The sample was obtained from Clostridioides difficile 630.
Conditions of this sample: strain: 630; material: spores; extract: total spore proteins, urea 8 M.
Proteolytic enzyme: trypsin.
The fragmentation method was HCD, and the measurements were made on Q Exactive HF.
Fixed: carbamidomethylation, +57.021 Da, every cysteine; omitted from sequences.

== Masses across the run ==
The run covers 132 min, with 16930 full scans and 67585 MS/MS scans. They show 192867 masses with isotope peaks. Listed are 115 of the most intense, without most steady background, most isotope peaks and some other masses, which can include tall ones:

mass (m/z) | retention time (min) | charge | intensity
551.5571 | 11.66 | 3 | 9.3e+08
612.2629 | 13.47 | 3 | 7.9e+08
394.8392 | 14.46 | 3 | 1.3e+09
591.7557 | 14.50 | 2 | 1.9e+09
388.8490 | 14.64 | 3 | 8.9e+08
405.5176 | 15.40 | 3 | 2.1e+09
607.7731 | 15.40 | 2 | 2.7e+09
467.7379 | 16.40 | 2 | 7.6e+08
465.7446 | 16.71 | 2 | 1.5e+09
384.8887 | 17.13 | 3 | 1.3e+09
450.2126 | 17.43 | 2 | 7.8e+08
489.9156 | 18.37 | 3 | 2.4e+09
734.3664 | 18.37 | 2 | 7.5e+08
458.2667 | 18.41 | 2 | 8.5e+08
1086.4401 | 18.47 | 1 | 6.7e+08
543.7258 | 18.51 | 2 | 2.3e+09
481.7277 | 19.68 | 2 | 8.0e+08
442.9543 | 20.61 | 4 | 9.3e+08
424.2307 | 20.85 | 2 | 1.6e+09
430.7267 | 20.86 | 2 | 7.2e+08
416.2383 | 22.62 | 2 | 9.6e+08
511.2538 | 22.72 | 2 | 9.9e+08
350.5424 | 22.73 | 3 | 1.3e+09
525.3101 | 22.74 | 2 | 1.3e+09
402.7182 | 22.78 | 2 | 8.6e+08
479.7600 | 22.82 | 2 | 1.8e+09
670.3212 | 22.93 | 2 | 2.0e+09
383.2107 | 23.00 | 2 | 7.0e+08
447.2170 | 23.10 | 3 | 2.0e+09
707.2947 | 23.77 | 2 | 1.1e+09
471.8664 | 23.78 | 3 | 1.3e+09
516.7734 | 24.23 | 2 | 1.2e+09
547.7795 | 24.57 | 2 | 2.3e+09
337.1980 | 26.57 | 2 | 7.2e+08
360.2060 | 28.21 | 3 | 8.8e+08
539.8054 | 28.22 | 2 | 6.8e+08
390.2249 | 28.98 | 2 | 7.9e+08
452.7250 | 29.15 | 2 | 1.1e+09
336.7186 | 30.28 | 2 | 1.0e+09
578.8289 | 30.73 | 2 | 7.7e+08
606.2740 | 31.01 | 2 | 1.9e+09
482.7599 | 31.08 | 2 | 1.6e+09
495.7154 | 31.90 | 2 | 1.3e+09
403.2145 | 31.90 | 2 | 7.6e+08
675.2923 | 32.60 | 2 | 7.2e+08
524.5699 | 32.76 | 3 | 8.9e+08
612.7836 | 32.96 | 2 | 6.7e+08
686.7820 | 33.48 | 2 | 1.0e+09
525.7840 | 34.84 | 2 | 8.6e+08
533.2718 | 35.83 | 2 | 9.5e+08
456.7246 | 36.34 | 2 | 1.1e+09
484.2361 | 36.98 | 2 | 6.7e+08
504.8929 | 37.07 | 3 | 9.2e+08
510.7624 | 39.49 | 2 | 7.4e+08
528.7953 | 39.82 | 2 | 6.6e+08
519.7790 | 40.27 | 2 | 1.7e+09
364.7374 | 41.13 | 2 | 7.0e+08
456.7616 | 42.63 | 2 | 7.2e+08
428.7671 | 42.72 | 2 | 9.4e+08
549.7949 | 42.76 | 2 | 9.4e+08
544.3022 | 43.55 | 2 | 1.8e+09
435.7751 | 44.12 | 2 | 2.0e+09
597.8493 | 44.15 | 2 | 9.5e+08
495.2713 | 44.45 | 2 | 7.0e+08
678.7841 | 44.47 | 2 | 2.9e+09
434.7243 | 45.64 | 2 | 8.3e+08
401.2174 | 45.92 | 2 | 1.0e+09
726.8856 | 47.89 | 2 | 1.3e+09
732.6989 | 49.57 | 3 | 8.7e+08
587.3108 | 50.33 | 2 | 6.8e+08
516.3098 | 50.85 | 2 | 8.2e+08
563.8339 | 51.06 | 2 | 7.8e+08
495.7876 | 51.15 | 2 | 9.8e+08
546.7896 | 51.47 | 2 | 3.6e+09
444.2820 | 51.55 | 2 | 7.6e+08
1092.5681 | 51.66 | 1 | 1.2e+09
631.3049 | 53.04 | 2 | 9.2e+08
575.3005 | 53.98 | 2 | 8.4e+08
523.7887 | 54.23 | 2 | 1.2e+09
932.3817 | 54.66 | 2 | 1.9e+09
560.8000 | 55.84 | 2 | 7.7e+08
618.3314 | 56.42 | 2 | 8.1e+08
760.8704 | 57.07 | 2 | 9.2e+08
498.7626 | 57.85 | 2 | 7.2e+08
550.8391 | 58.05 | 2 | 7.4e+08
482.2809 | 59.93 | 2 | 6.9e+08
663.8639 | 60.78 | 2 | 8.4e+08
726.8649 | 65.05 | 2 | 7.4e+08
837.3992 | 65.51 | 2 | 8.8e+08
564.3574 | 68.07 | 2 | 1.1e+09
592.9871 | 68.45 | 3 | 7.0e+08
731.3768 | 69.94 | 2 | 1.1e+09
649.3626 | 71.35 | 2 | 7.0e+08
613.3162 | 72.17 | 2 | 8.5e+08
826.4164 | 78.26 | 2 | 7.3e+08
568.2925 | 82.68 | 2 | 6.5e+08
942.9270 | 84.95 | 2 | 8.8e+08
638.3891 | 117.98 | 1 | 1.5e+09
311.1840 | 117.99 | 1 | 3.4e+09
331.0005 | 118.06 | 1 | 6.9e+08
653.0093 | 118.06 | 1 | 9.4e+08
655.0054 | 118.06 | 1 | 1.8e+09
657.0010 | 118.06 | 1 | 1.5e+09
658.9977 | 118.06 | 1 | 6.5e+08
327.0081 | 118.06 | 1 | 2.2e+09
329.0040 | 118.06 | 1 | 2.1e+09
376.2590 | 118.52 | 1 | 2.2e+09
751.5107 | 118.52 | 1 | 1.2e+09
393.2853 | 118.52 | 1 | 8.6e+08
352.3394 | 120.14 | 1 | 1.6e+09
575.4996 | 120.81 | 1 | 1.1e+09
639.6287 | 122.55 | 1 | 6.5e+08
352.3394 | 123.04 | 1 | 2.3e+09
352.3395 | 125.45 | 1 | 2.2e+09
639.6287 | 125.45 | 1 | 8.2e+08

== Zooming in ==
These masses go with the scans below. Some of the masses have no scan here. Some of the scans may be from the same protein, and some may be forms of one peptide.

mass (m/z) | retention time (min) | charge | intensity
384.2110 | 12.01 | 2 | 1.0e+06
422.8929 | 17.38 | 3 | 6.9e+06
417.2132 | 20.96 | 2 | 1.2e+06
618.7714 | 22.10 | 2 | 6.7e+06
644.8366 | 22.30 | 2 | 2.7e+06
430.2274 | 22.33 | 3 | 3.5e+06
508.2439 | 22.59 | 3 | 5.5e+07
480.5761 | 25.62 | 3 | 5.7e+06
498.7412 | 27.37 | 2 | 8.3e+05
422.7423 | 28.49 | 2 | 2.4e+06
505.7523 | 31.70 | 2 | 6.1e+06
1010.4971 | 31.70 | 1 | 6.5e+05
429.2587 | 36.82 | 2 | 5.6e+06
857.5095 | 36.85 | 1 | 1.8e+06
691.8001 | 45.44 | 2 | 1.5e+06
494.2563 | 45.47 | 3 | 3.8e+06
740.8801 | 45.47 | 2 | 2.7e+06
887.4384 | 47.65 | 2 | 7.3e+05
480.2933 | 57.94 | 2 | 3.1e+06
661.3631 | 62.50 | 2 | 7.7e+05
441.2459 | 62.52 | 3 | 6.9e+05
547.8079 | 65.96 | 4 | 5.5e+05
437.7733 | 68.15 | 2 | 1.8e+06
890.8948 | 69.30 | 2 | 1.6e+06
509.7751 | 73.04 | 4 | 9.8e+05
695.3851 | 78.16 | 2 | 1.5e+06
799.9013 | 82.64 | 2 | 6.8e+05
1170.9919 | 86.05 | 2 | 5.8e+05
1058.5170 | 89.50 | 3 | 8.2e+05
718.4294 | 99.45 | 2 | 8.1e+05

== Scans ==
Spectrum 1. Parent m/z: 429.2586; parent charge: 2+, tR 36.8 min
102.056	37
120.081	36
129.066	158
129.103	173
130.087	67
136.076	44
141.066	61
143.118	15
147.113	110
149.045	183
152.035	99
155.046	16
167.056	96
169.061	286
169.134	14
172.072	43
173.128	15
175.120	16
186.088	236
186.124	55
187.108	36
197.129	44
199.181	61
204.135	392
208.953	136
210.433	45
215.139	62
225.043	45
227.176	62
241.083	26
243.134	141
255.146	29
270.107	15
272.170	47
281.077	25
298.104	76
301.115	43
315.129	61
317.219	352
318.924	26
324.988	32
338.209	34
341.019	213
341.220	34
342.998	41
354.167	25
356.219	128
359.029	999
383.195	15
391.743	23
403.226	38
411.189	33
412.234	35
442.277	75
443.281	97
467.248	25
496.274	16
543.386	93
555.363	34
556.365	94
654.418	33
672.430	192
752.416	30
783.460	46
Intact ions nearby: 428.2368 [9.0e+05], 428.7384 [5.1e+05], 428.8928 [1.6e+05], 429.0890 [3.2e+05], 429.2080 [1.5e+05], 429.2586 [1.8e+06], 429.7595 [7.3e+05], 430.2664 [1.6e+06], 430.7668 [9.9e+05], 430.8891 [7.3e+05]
Call: GQEIIIGK (confidence 98%)
Peak annotations: 102.056 = E immonium, 129.103 = y1-H2O, 130.087 = y1-NH3, 147.113 = y1, 169.061 = b2-NH3, 186.088 = b2, 186.124 = y2-H2O, 187.108 = y2-NH3, 204.135 = y2, 298.104 = b3-NH3, 315.129 = b3, 317.219 = y3, 338.209 = int(EII-H2O), 356.219 = int(EII), 391.743 = y7-H2O^2+, 411.189 = b4-NH3, 543.386 = y5, 654.418 = y6-H2O, 672.430 = y6, 783.460 = y7-NH3

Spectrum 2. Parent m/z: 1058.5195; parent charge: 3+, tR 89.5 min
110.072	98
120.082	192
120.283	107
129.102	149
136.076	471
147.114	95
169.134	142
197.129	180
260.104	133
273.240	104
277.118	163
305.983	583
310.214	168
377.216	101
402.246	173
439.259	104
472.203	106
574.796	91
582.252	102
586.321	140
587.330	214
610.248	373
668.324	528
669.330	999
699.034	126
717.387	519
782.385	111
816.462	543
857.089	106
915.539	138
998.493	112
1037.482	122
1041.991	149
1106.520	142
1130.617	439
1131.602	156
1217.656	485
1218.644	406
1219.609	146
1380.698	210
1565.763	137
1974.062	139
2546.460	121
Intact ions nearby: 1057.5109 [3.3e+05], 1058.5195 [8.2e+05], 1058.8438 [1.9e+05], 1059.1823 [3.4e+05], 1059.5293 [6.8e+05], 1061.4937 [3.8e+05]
Call: DDIHEPQTGLICVENAYSGGTVVSLDNLR as its M+1 isotope (confidence 85%); other (confidence 15%)
Peak annotations: 110.072 = H immonium, 136.076 = Y immonium, 402.246 = y3, 582.252 = a5, 610.248 = b5, 717.387 = y6, 816.462 = y7, 915.539 = y8, 1106.520 = b10, 1130.617 = y11, 1217.656 = y12, 1219.609 = b11, 1380.698 = y13, 1565.763 = y15

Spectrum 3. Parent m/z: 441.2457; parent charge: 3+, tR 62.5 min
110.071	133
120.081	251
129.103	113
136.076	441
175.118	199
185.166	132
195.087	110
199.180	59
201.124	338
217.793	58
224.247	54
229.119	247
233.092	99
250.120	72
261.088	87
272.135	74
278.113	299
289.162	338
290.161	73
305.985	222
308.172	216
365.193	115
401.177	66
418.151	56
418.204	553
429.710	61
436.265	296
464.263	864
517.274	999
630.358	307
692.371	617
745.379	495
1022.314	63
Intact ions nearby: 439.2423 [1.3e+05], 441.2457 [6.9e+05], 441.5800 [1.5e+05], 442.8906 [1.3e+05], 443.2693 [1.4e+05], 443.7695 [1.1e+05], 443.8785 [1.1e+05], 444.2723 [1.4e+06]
Call: HGIGVIDIVENR (confidence 99%)
Peak annotations: 110.071 = H immonium, 175.118 = y1, 195.087 = b2, 201.124 = int(ID-CO), 229.119 = int(ID), 272.135 = y2-NH3, 289.162 = y2, 290.161 = b3-H2O, 308.172 = b3, 365.193 = b4, 401.177 = y3-NH3, 418.204 = y3, 436.265 = a5, 464.263 = b5, 517.274 = y4, 630.358 = y5, 692.371 = b7, 745.379 = y6

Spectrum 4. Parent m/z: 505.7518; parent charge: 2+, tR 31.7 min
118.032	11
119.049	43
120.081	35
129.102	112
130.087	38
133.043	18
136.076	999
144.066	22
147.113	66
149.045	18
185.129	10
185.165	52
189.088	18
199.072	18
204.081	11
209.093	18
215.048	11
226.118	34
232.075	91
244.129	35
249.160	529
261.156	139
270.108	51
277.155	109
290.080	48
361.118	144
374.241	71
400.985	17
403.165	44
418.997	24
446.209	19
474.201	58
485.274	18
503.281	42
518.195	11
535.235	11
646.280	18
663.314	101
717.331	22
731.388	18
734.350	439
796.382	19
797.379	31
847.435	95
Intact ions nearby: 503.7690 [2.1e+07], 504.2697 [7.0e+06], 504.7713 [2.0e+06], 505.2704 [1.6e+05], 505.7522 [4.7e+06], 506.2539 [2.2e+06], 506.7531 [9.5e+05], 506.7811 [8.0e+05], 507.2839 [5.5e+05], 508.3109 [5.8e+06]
Call: YLACELNK (confidence 99%)
Peak annotations: 129.102 = y1-H2O, 130.087 = y1-NH3, 133.043 = C(cam) immonium, 136.076 = Y immonium, 147.113 = y1, 185.129 = int(LA), 204.081 = int(AC-CO), 232.075 = int(AC), 244.129 = y2-NH3, 249.160 = a2, 261.156 = y2, 277.155 = b2, 290.080 = int(CE), 361.118 = int(ACE), 374.241 = y3, 403.165 = int(CEL), 474.201 = int(LACE), 485.274 = y4-H2O, 503.281 = y4, 663.314 = y5, 717.331 = y6-NH3, 734.350 = y6, 847.435 = y7

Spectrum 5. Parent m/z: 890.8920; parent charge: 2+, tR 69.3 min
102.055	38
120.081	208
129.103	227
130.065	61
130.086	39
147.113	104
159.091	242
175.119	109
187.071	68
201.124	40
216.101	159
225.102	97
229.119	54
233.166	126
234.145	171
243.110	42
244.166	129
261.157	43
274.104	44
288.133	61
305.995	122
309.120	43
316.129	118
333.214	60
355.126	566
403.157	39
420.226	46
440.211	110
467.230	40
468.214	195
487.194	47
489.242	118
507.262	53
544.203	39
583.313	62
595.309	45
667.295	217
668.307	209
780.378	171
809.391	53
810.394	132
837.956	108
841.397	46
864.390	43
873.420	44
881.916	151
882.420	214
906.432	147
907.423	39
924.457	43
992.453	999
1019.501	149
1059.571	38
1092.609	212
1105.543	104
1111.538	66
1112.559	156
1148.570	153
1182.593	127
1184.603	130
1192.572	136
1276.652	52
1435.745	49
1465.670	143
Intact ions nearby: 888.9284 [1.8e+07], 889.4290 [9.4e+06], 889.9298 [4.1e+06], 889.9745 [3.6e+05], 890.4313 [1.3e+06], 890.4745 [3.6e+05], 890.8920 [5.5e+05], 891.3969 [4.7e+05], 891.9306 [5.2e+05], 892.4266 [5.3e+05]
Call: WESGESIPDICSCIK (confidence 90%)
Peak annotations: 102.055 = E immonium, 129.103 = y1-H2O, 130.086 = y1-NH3, 147.113 = y1, 159.091 = W immonium, 274.104 = int(ESG), 288.133 = a2, 316.129 = b2, 403.157 = b3, 420.226 = y3, 489.242 = y4-H2O, 507.262 = y4, 667.295 = y5, 780.378 = y6, 992.453 = y8, 1105.543 = y9, 1192.572 = y10, 1465.670 = y13

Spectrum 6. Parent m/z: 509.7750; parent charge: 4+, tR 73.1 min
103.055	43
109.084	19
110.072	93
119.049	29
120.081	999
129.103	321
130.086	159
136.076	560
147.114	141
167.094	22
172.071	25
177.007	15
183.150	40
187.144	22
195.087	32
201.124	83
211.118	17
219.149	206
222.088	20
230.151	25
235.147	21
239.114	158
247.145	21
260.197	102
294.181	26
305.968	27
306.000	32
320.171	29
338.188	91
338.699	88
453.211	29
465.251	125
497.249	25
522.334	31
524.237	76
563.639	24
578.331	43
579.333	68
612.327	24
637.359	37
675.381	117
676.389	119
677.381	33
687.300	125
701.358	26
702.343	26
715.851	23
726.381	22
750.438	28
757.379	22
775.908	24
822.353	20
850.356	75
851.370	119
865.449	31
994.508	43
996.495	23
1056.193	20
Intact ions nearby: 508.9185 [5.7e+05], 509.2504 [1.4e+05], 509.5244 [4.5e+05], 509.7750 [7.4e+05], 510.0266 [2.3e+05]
Call: FVTHVDITKEDLDYVLK as its M+1 isotope (confidence 99%)
Peak annotations: 110.072 = H immonium, 120.081 = F immonium, 129.103 = y1-H2O, 130.086 = y1-NH3, 136.076 = Y immonium, 147.114 = y1, 201.124 = int(VT), 211.118 = int(TH-CO), 219.149 = a2, 230.151 = int(TK), 239.114 = int(TH), 247.145 = b2, 260.197 = y2, 453.211 = int(THVD), 522.334 = y4, 612.327 = y10^2+, 637.359 = y5, 726.381 = y12^2+, 750.438 = y6, 757.379 = b13^2+, 775.908 = y13^2+, 994.508 = y8

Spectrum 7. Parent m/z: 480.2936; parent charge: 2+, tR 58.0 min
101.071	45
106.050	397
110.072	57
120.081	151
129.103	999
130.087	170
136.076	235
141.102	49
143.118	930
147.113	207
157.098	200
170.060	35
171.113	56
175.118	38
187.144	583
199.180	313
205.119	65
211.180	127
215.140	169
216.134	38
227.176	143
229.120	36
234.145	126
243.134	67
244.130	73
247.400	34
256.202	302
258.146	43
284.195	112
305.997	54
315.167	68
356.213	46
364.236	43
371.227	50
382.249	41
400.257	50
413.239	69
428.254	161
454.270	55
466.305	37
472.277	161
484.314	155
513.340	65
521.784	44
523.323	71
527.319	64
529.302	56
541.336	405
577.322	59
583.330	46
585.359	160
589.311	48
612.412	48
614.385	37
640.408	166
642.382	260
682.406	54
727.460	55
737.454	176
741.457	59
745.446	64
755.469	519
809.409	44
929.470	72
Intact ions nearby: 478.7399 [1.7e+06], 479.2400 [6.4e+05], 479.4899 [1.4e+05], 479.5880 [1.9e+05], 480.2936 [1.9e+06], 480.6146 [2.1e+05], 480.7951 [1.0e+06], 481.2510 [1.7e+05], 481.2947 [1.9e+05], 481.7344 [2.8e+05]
Call: TLKELIGVS (confidence 70%); other (confidence 30%)
Peak annotations: 106.050 = y1, 187.144 = a2, 205.119 = y2, 215.140 = b2, 244.130 = y3-H2O, 371.227 = int(LKE), 413.239 = int(ELIG), 454.270 = b4-H2O, 472.277 = b4, 484.314 = int(LKEL), 585.359 = b5, 737.454 = b7-H2O, 745.446 = y7, 755.469 = b7

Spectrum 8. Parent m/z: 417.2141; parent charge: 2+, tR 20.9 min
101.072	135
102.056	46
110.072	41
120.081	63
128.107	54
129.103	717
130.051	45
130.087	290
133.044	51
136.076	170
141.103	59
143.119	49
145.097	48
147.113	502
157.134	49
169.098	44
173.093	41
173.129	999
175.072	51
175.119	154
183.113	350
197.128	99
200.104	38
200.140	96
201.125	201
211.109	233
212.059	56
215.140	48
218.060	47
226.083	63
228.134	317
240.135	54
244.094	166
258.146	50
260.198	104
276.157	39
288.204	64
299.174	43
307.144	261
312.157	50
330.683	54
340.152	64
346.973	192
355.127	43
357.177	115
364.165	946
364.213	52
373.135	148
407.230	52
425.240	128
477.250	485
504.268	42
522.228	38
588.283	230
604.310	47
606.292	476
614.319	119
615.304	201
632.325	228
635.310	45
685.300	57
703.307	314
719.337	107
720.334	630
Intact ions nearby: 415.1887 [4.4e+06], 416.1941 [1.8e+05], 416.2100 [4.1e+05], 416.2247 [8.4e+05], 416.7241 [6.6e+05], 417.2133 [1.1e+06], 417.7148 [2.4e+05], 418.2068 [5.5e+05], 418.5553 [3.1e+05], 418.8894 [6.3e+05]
Call: LNELGCK (confidence 99%)
Peak annotations: 102.056 = E immonium, 129.103 = y1-H2O, 130.087 = y1-NH3, 133.044 = C(cam) immonium, 147.113 = y1, 200.140 = a2, 211.109 = b2-NH3, 218.060 = int(GC), 226.083 = int(NE-H2O), 228.134 = b2, 244.094 = int(NE), 307.144 = y2, 340.152 = b3-NH3, 357.177 = b3, 364.165 = y3, 477.250 = y4, 588.283 = y5-H2O, 606.292 = y5, 703.307 = y6-NH3, 720.334 = y6

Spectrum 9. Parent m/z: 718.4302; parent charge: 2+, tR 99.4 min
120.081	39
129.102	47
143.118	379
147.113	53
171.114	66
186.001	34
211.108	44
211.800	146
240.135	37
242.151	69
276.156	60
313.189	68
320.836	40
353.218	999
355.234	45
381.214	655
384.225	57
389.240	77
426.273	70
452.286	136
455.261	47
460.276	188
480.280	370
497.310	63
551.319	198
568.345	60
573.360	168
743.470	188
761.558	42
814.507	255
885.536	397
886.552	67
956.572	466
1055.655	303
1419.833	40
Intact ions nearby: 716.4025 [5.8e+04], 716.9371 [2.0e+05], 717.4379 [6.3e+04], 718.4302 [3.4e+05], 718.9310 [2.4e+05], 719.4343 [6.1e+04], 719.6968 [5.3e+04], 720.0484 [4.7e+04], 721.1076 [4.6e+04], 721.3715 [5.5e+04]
Call: (-17.03)-QVGIVAAAGIIAIEK (confidence 99%)
Peak annotations: 129.102 = y1-H2O, 143.118 = int(GI-CO), 147.113 = y1, 171.114 = int(GI), 211.108 = b2, 240.135 = a3, 242.151 = int(VAA), 276.156 = y2, 313.189 = int(VAAA), 353.218 = a4, 355.234 = int(IVAA), 381.214 = b4, 389.240 = y3, 452.286 = a5, 460.276 = y4, 480.280 = b5, 551.319 = b6, 573.360 = y5, 743.470 = y7, 814.507 = y8, 885.536 = y9, 956.572 = y10, 1055.655 = y11

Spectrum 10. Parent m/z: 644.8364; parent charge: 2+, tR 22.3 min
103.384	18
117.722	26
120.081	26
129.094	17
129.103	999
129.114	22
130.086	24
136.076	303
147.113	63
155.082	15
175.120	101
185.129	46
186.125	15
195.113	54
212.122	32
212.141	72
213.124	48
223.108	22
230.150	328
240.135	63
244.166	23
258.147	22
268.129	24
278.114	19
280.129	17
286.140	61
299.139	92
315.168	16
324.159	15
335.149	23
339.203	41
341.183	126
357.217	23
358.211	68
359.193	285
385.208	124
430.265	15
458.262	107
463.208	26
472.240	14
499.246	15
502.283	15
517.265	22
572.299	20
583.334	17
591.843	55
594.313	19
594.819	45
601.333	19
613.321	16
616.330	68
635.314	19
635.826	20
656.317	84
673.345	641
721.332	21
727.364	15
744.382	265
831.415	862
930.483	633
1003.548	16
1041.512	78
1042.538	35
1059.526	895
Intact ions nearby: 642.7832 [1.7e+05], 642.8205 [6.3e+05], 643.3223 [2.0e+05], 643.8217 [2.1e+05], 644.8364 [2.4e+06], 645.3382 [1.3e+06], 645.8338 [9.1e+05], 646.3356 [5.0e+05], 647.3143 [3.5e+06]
Call: TKEVSAPIQCR (confidence 99%)
Peak annotations: 129.114 = R immonium, 175.120 = y1, 212.141 = b2-H2O, 213.124 = b2-NH3, 230.150 = b2, 240.135 = int(KE-H2O), 258.147 = int(KE), 335.149 = y2, 339.203 = int(PIQ), 341.183 = b3-H2O, 357.217 = int(KEV), 359.193 = b3, 430.265 = a4, 458.262 = b4, 463.208 = y3, 594.313 = y10^2+, 616.330 = b6, 656.317 = y5-NH3, 673.345 = y5, 744.382 = y6, 831.415 = y7, 930.483 = y8, 1041.512 = y9-H2O, 1059.526 = y9

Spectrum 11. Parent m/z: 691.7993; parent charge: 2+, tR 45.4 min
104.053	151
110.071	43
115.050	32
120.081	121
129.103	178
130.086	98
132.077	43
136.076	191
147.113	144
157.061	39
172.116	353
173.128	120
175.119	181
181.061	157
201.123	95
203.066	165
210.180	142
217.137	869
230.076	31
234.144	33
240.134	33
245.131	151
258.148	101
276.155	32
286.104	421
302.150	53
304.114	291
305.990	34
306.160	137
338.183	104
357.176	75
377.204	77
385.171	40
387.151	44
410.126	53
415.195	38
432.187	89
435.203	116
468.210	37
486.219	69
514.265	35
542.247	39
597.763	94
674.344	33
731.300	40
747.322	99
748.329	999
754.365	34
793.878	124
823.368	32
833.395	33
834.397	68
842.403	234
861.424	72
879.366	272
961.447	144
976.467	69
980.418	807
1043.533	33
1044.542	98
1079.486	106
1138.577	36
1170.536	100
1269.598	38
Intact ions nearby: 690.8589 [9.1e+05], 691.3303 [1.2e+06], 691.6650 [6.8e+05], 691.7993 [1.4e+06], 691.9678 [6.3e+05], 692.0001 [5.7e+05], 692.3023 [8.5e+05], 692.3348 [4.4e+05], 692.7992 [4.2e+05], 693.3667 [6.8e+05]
Call: SDTVTMPTDEMR (confidence 99%)
Peak annotations: 104.053 = M immonium, 173.128 = int(TV-CO), 175.119 = y1, 201.123 = int(TV), 203.066 = b2, 286.104 = b3-H2O, 304.114 = b3, 306.160 = y2, 385.171 = b4-H2O, 435.203 = y3, 486.219 = b5-H2O, 731.300 = y6-NH3, 748.329 = y6, 879.366 = y7, 980.418 = y8, 1079.486 = y9

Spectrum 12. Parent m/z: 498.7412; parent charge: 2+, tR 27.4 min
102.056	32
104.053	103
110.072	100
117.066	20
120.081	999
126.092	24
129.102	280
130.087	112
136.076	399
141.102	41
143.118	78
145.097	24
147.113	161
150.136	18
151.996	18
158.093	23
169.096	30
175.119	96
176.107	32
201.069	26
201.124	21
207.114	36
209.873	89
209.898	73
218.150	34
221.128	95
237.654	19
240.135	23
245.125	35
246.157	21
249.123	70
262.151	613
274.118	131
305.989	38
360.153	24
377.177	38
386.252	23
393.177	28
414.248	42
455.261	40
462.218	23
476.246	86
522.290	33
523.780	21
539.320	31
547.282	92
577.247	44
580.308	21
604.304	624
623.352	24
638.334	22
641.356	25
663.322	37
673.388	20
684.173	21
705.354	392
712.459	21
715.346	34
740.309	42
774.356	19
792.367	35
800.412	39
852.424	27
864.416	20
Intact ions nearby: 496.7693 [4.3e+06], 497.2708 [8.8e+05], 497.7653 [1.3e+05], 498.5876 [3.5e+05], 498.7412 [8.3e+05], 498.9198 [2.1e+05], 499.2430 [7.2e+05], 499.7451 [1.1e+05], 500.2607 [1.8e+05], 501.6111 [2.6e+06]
Call: GSFTGAVDSR (confidence 99%)
Peak annotations: 117.066 = a2, 120.081 = F immonium, 158.093 = y1-NH3, 175.119 = y1, 221.128 = int(FT-CO), 245.125 = y2-NH3, 249.123 = int(FT), 262.151 = y2, 274.118 = b3-H2O, 360.153 = y3-NH3, 377.177 = y3, 393.177 = b4, 476.246 = y4, 547.282 = y5, 604.304 = y6, 705.354 = y7, 852.424 = y8

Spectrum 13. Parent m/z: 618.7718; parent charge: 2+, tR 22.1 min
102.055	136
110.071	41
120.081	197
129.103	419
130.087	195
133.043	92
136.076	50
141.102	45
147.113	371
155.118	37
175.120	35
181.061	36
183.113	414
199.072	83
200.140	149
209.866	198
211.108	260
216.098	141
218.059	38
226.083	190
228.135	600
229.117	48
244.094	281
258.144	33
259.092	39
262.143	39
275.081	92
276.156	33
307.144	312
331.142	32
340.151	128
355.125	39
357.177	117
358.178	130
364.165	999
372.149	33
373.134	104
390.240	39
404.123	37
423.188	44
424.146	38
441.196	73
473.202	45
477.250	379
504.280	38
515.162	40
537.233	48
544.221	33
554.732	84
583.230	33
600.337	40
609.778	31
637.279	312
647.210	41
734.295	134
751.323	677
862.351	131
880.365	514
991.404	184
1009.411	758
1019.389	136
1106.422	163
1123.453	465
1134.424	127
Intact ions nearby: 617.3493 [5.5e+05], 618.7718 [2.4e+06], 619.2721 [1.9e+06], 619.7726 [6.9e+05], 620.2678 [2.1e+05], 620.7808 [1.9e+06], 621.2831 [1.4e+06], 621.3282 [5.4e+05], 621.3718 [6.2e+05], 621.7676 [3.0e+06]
Call: INEENCIGCK (confidence 99%)
Peak annotations: 102.055 = E immonium, 129.103 = y1-H2O, 130.087 = y1-NH3, 133.043 = C(cam) immonium, 147.113 = y1, 200.140 = a2, 211.108 = b2-NH3, 216.098 = int(NE-CO), 218.059 = int(GC), 226.083 = int(NE-H2O), 228.135 = b2, 244.094 = int(NE), 259.092 = int(EE), 275.081 = int(NC), 307.144 = y2, 331.142 = int(CIG), 340.151 = b3-NH3, 355.125 = int(NEE-H2O), 357.177 = b3, 364.165 = y3, 373.134 = int(NEE), 404.123 = int(ENC), 477.250 = y4, 637.279 = y5, 734.295 = y6-NH3, 751.323 = y6, 862.351 = y7-H2O, 880.365 = y7, 991.404 = y8-H2O, 1009.411 = y8, 1106.422 = y9-NH3, 1123.453 = y9

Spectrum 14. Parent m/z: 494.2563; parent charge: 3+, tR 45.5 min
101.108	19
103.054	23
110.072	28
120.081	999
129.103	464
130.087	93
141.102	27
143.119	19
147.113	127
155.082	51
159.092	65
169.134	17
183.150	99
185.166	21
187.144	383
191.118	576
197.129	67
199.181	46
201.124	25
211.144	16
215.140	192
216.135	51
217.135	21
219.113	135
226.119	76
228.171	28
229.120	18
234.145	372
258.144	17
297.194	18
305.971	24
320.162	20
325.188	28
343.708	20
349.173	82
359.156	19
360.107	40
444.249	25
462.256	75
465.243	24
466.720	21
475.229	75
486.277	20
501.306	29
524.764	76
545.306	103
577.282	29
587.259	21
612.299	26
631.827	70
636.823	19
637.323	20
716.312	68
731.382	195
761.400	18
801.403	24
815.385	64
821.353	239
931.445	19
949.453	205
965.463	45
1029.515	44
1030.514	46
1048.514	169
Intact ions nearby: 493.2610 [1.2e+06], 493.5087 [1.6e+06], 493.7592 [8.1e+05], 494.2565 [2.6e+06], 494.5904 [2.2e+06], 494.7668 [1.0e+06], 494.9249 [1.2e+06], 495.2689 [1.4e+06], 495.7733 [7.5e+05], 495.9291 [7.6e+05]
Call: AFTIVKDEDIDSK (confidence 99%)
Peak annotations: 101.108 = K immonium, 120.081 = F immonium, 129.103 = y1-H2O, 130.087 = y1-NH3, 147.113 = y1, 187.144 = int(TI-CO), 191.118 = a2, 197.129 = int(TI-H2O), 201.124 = int(DI-CO), 215.140 = int(TI), 216.135 = y2-H2O, 219.113 = b2, 228.171 = int(VK), 229.120 = int(DI), 234.145 = y2, 320.162 = b3, 349.173 = y3, 360.107 = int(DED), 444.249 = y4-H2O, 462.256 = y4, 466.720 = y8-NH3^2+, 475.229 = y8^2+, 524.764 = y9^2+, 577.282 = y5, 631.827 = y11^2+, 821.353 = y7, 931.445 = y8-H2O, 949.453 = y8, 1030.514 = y9-H2O, 1048.514 = y9

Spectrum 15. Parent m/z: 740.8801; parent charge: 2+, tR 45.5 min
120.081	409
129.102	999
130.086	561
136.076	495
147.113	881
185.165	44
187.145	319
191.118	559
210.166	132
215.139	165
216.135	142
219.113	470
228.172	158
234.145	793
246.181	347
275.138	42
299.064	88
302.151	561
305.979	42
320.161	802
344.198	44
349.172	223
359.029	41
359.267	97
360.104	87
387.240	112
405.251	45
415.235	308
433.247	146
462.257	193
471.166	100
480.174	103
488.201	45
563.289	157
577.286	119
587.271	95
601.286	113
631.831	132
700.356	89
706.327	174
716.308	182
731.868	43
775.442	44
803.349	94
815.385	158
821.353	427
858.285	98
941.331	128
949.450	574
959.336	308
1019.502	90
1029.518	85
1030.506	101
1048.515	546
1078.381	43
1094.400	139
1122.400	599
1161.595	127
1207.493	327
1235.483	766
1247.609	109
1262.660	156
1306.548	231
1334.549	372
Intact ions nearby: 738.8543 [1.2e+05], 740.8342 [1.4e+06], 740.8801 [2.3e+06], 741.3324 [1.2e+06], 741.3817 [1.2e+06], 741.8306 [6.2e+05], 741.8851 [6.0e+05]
Same neutral mass as scan 14, at another charge and at about the same time. Recurring here: that scan's y2, y3, y4, y5, y7, y8, y9 and y11^2+.
Call: AFTIVKDEDIDSK (confidence 99%)
Peak annotations: 120.081 = F immonium, 129.102 = y1-H2O, 130.086 = y1-NH3, 147.113 = y1, 187.145 = int(TI-CO), 191.118 = a2, 215.139 = int(TI), 216.135 = y2-H2O, 219.113 = b2, 228.172 = int(VK), 234.145 = y2, 302.151 = b3-H2O, 320.161 = b3, 349.172 = y3, 360.104 = int(DED), 405.251 = a4, 415.235 = b4-H2O, 433.247 = b4, 462.257 = y4, 488.201 = int(KDED), 577.286 = y5, 631.831 = y11^2+, 706.327 = y6, 731.868 = precursor-H2O^2+, 775.442 = b7, 803.349 = y7-H2O, 821.353 = y7, 949.450 = y8, 1019.502 = b9, 1030.506 = y9-H2O, 1048.515 = y9, 1161.595 = y10, 1247.609 = b11, 1262.660 = y11

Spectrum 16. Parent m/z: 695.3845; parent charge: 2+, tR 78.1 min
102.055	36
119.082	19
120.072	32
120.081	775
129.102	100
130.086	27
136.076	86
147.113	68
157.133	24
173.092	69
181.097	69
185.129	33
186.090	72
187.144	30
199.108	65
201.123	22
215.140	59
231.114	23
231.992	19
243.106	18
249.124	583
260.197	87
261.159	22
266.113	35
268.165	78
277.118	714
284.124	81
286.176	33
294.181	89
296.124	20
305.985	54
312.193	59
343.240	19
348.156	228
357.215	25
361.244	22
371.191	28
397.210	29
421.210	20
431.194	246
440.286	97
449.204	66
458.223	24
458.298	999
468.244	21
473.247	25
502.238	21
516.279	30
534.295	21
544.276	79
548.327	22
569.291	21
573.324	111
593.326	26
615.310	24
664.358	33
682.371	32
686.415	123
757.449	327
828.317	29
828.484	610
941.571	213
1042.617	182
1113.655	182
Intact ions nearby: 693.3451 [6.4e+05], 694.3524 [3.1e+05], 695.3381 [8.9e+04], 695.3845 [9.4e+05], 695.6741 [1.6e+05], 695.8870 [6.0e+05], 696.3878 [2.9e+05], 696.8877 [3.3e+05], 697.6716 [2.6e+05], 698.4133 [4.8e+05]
Call: FEATIAALDPTIK (confidence 99%)
Peak annotations: 102.055 = E immonium, 120.081 = F immonium, 129.102 = y1-H2O, 130.086 = y1-NH3, 147.113 = y1, 157.133 = int(IA-CO), 173.092 = int(AT), 181.097 = int(PT-H2O), 185.129 = int(IA), 187.144 = int(TI-CO), 199.108 = int(PT), 215.140 = int(TI), 249.124 = a2, 260.197 = y2, 268.165 = int(ATI-H2O), 277.118 = b2, 286.176 = int(ATI), 294.181 = int(PTI-H2O), 312.193 = int(PTI), 348.156 = b3, 357.215 = int(ATIA), 361.244 = y3, 371.191 = int(AALD), 397.210 = int(ALDP), 421.210 = a4, 431.194 = b4-H2O, 440.286 = y4-H2O, 449.204 = b4, 458.298 = y4, 544.276 = b5-H2O, 548.327 = y11-H2O^2+, 573.324 = y5, 615.310 = b6-H2O, 686.415 = y6, 757.449 = y7, 828.484 = y8, 941.571 = y9, 1042.617 = y10, 1113.655 = y11

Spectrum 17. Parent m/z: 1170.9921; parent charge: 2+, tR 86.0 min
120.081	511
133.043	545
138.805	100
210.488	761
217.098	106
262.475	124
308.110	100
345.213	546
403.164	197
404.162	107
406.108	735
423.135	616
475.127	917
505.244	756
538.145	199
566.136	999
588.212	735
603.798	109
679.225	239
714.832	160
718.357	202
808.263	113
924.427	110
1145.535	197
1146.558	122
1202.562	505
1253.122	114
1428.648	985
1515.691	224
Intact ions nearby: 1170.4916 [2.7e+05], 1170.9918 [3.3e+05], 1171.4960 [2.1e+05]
Call: CDFCIESPEGPACVNVCPTK as its M+1 isotope (confidence 90%)
Peak annotations: 120.081 = F immonium, 133.043 = a1, 345.213 = y3, 403.164 = int(CIE), 423.135 = b3, 505.244 = y4, 714.832 = y13^2+, 718.357 = y6, 1145.535 = y10, 1202.562 = y11, 1428.648 = y13, 1515.691 = y14

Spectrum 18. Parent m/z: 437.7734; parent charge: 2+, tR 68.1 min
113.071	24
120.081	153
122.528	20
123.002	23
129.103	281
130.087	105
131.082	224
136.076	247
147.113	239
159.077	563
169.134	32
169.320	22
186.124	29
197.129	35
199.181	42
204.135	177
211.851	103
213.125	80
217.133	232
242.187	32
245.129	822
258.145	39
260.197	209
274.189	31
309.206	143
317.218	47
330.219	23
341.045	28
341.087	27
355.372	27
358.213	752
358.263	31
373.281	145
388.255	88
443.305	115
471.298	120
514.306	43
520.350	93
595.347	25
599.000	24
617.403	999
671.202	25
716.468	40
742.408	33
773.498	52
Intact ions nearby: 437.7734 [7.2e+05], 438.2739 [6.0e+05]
Call: TGVPFIIK (confidence 99%)
Peak annotations: 120.081 = F immonium, 129.103 = y1-H2O, 130.087 = y1-NH3, 131.082 = a2, 147.113 = y1, 159.077 = b2, 169.134 = int(VP-CO), 197.129 = int(VP), 217.133 = int(PF-CO), 242.187 = y2-H2O, 245.129 = int(PF), 258.145 = b3, 260.197 = y2, 309.206 = y5^2+, 358.213 = int(PFI), 373.281 = y3, 471.298 = int(PFII), 520.350 = y4, 617.403 = y5, 716.468 = y6, 773.498 = y7

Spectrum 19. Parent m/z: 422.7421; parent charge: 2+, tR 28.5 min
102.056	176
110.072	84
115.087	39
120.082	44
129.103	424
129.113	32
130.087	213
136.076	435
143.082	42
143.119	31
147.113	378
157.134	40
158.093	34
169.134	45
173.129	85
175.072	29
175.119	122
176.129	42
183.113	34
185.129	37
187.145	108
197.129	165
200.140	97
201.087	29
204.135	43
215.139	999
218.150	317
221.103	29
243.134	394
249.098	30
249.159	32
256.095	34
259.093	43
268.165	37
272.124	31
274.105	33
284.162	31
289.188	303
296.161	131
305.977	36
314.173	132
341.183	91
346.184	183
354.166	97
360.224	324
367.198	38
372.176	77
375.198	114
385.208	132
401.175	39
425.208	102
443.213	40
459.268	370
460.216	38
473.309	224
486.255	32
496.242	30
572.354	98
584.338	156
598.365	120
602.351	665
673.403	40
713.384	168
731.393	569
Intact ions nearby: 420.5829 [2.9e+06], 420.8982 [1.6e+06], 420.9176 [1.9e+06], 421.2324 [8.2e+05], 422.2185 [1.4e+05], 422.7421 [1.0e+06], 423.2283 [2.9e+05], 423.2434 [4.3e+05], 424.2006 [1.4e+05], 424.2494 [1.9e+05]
Call: LEELAAAK (confidence 99%)
Peak annotations: 102.056 = E immonium, 115.087 = int(AA-CO), 129.103 = y1-H2O, 130.087 = y1-NH3, 143.082 = int(AA), 147.113 = y1, 157.134 = int(LA-CO), 185.129 = int(LA), 200.140 = y2-H2O, 215.139 = a2, 218.150 = y2, 243.134 = b2, 259.093 = int(EE), 289.188 = y3, 296.161 = int(ELA-H2O), 314.173 = int(ELA), 354.166 = b3-H2O, 360.224 = y4, 372.176 = b3, 385.208 = int(ELAA), 443.213 = int(EELA), 473.309 = y5, 584.338 = y6-H2O, 602.351 = y6, 713.384 = y7-H2O, 731.393 = y7

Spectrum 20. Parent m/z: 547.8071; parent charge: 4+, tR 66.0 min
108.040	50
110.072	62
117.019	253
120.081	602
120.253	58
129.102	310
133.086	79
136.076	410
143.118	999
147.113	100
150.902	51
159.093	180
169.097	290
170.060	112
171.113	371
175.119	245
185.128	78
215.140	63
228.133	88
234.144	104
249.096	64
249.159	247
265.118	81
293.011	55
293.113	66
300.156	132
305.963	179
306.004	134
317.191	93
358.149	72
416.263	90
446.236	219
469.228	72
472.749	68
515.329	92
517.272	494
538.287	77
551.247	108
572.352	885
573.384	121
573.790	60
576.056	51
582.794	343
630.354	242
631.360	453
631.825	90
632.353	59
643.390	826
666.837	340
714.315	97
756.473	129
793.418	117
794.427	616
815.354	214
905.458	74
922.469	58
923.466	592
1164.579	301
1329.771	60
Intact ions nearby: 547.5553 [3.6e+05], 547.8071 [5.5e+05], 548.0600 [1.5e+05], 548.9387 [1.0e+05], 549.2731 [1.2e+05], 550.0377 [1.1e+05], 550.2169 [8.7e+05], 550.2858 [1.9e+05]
Call: GYHIVTHEVGAPAVIAGVQLR as its M+1 isotope (confidence 99%)
Peak annotations: 110.072 = H immonium, 136.076 = Y immonium, 175.119 = y1, 228.133 = int(VGA), 358.149 = b3, 416.263 = y3, 469.228 = b8^2+, 515.329 = y4, 572.352 = y5, 573.790 = b11-H2O^2+, 582.794 = b11^2+, 643.390 = y6, 666.837 = b13^2+, 756.473 = y7, 1164.579 = b11

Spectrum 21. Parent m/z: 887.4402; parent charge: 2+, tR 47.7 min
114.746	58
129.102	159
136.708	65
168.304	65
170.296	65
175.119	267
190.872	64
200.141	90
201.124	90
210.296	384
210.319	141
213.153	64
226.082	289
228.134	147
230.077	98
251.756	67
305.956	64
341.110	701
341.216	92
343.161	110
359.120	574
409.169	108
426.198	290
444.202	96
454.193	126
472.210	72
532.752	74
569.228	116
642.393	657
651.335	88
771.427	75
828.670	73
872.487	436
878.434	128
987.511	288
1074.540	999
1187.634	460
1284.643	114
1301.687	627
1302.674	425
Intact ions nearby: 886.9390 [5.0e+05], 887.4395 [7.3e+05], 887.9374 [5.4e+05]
Call: no peptide assigned

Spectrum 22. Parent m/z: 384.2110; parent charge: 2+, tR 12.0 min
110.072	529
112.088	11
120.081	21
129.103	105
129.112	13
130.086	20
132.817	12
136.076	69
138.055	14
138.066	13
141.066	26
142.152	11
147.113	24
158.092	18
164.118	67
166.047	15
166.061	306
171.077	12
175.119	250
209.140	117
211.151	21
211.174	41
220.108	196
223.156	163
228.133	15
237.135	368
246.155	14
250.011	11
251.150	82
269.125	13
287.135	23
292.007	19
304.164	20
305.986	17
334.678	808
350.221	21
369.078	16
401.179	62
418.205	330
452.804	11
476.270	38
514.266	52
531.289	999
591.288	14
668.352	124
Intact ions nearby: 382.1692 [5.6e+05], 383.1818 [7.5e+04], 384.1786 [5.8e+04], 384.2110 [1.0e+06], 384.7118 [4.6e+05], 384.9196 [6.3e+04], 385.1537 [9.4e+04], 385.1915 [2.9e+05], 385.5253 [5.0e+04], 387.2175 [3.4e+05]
Call: VHLDGAR (confidence 98%)
Peak annotations: 110.072 = H immonium, 112.088 = R-NH3 immonium, 129.112 = R immonium, 158.092 = y1-NH3, 175.119 = y1, 209.140 = a2, 223.156 = int(HL-CO), 237.135 = b2, 246.155 = y2, 251.150 = int(HL), 334.678 = y6^2+, 350.221 = b3, 401.179 = y4-NH3, 418.205 = y4, 514.266 = y5-NH3, 531.289 = y5, 668.352 = y6

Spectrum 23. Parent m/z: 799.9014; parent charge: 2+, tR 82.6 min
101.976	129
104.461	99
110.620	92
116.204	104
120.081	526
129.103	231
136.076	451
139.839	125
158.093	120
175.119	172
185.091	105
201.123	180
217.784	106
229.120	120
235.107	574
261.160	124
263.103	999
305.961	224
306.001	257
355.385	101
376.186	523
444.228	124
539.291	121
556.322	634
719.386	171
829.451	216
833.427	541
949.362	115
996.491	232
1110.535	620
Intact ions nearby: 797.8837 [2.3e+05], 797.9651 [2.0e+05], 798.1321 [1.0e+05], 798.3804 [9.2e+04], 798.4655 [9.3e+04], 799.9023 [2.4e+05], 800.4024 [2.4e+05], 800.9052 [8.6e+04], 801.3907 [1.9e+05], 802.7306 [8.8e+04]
Call: DFLLNYNYPGNIR (confidence 99%)
Peak annotations: 120.081 = F immonium, 136.076 = Y immonium, 158.093 = y1-NH3, 175.119 = y1, 235.107 = a2, 261.160 = int(FL), 263.103 = b2, 376.186 = b3, 539.291 = y5-NH3, 556.322 = y5, 719.386 = y6, 833.427 = y7, 996.491 = y8, 1110.535 = y9

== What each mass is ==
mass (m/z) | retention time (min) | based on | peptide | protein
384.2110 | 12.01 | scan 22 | VHLDGAR | ltaE
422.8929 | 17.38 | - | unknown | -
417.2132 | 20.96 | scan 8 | LNELGCK | argG
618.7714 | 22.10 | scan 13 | INEENCIGCK | hydN1
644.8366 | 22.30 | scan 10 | TKEVSAPIQCR | hydN1
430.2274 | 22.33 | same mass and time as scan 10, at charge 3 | TKEVSAPIQCR | hydN1
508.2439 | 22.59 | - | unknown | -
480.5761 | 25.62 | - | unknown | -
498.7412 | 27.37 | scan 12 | GSFTGAVDSR | Stage 0 sporulation protein A homolog (Q186U7)
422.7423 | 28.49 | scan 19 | LEELAAAK | ltaE
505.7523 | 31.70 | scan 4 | YLACELNK | ltaE
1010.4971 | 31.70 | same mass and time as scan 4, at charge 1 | YLACELNK | ltaE
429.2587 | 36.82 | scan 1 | GQEIIIGK | ltaE
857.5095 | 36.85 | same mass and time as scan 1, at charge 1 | GQEIIIGK | ltaE
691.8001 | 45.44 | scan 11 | SDTVTMPTDEMR | ltaE
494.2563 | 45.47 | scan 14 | AFTIVKDEDIDSK | hydN1
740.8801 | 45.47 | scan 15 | AFTIVKDEDIDSK | hydN1
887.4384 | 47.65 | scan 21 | unknown | -
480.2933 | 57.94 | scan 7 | TLKELIGVS (uncertain) | ltaE, if the peptide is right
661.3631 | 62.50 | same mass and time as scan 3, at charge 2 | HGIGVIDIVENR | argG
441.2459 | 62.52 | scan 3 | HGIGVIDIVENR | argG
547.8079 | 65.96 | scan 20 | GYHIVTHEVGAPAVIAGVQLR as its M+1 isotope | ltaE
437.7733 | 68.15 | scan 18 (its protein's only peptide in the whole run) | TGVPFIIK | spoIV (rests on one peptide)
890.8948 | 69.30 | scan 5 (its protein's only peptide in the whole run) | WESGESIPDICSCIK | Transcriptional regulator, AbrB family (Q184V8) (rests on one peptide)
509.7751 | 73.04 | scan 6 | FVTHVDITKEDLDYVLK as its M+1 isotope | ltaE
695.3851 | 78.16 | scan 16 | FEATIAALDPTIK | argG
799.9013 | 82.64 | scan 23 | DFLLNYNYPGNIR | Stage 0 sporulation protein A homolog (Q186U7)
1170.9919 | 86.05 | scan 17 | CDFCIESPEGPACVNVCPTK as its M+1 isotope | hydN1
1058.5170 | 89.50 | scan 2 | DDIHEPQTGLICVENAYSGGTVVSLDNLR as its M+1 isotope | ltaE
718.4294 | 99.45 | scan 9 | (-17.03)-QVGIVAAAGIIAIEK | ltaE

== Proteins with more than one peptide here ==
- Scans 1, 2, 4, 6, 9, 11, 19, 20 and 22: 9 peptides of Low specificity L-threonine aldolase (ltaE, Q182T0). These scans cover residues 8-19, 41-48, 75-103, 125-153, 166-172, 233-247, 261-268 and 319-335 of its 344 residues. Scan 7 may belong here too.
- Scans 3, 8 and 16: 3 peptides of Argininosuccinate synthase (argG, Q186Z6). These scans cover residues 128-140 and 245-263 of its 399 residues.
- Scans 10, 13, 14, 15 and 17: 4 peptides of Oxidoreductase, Fe-S subunit (hydN1, Q180F7). These scans cover residues 50-60, 85-94 and 129-161 of its 171 residues.
- Scans 12 and 23: 2 peptides of Stage 0 sporulation protein A homolog (CD630_17390, Q186U7). These scans cover residues 209-218 and 340-352 of its 440 residues.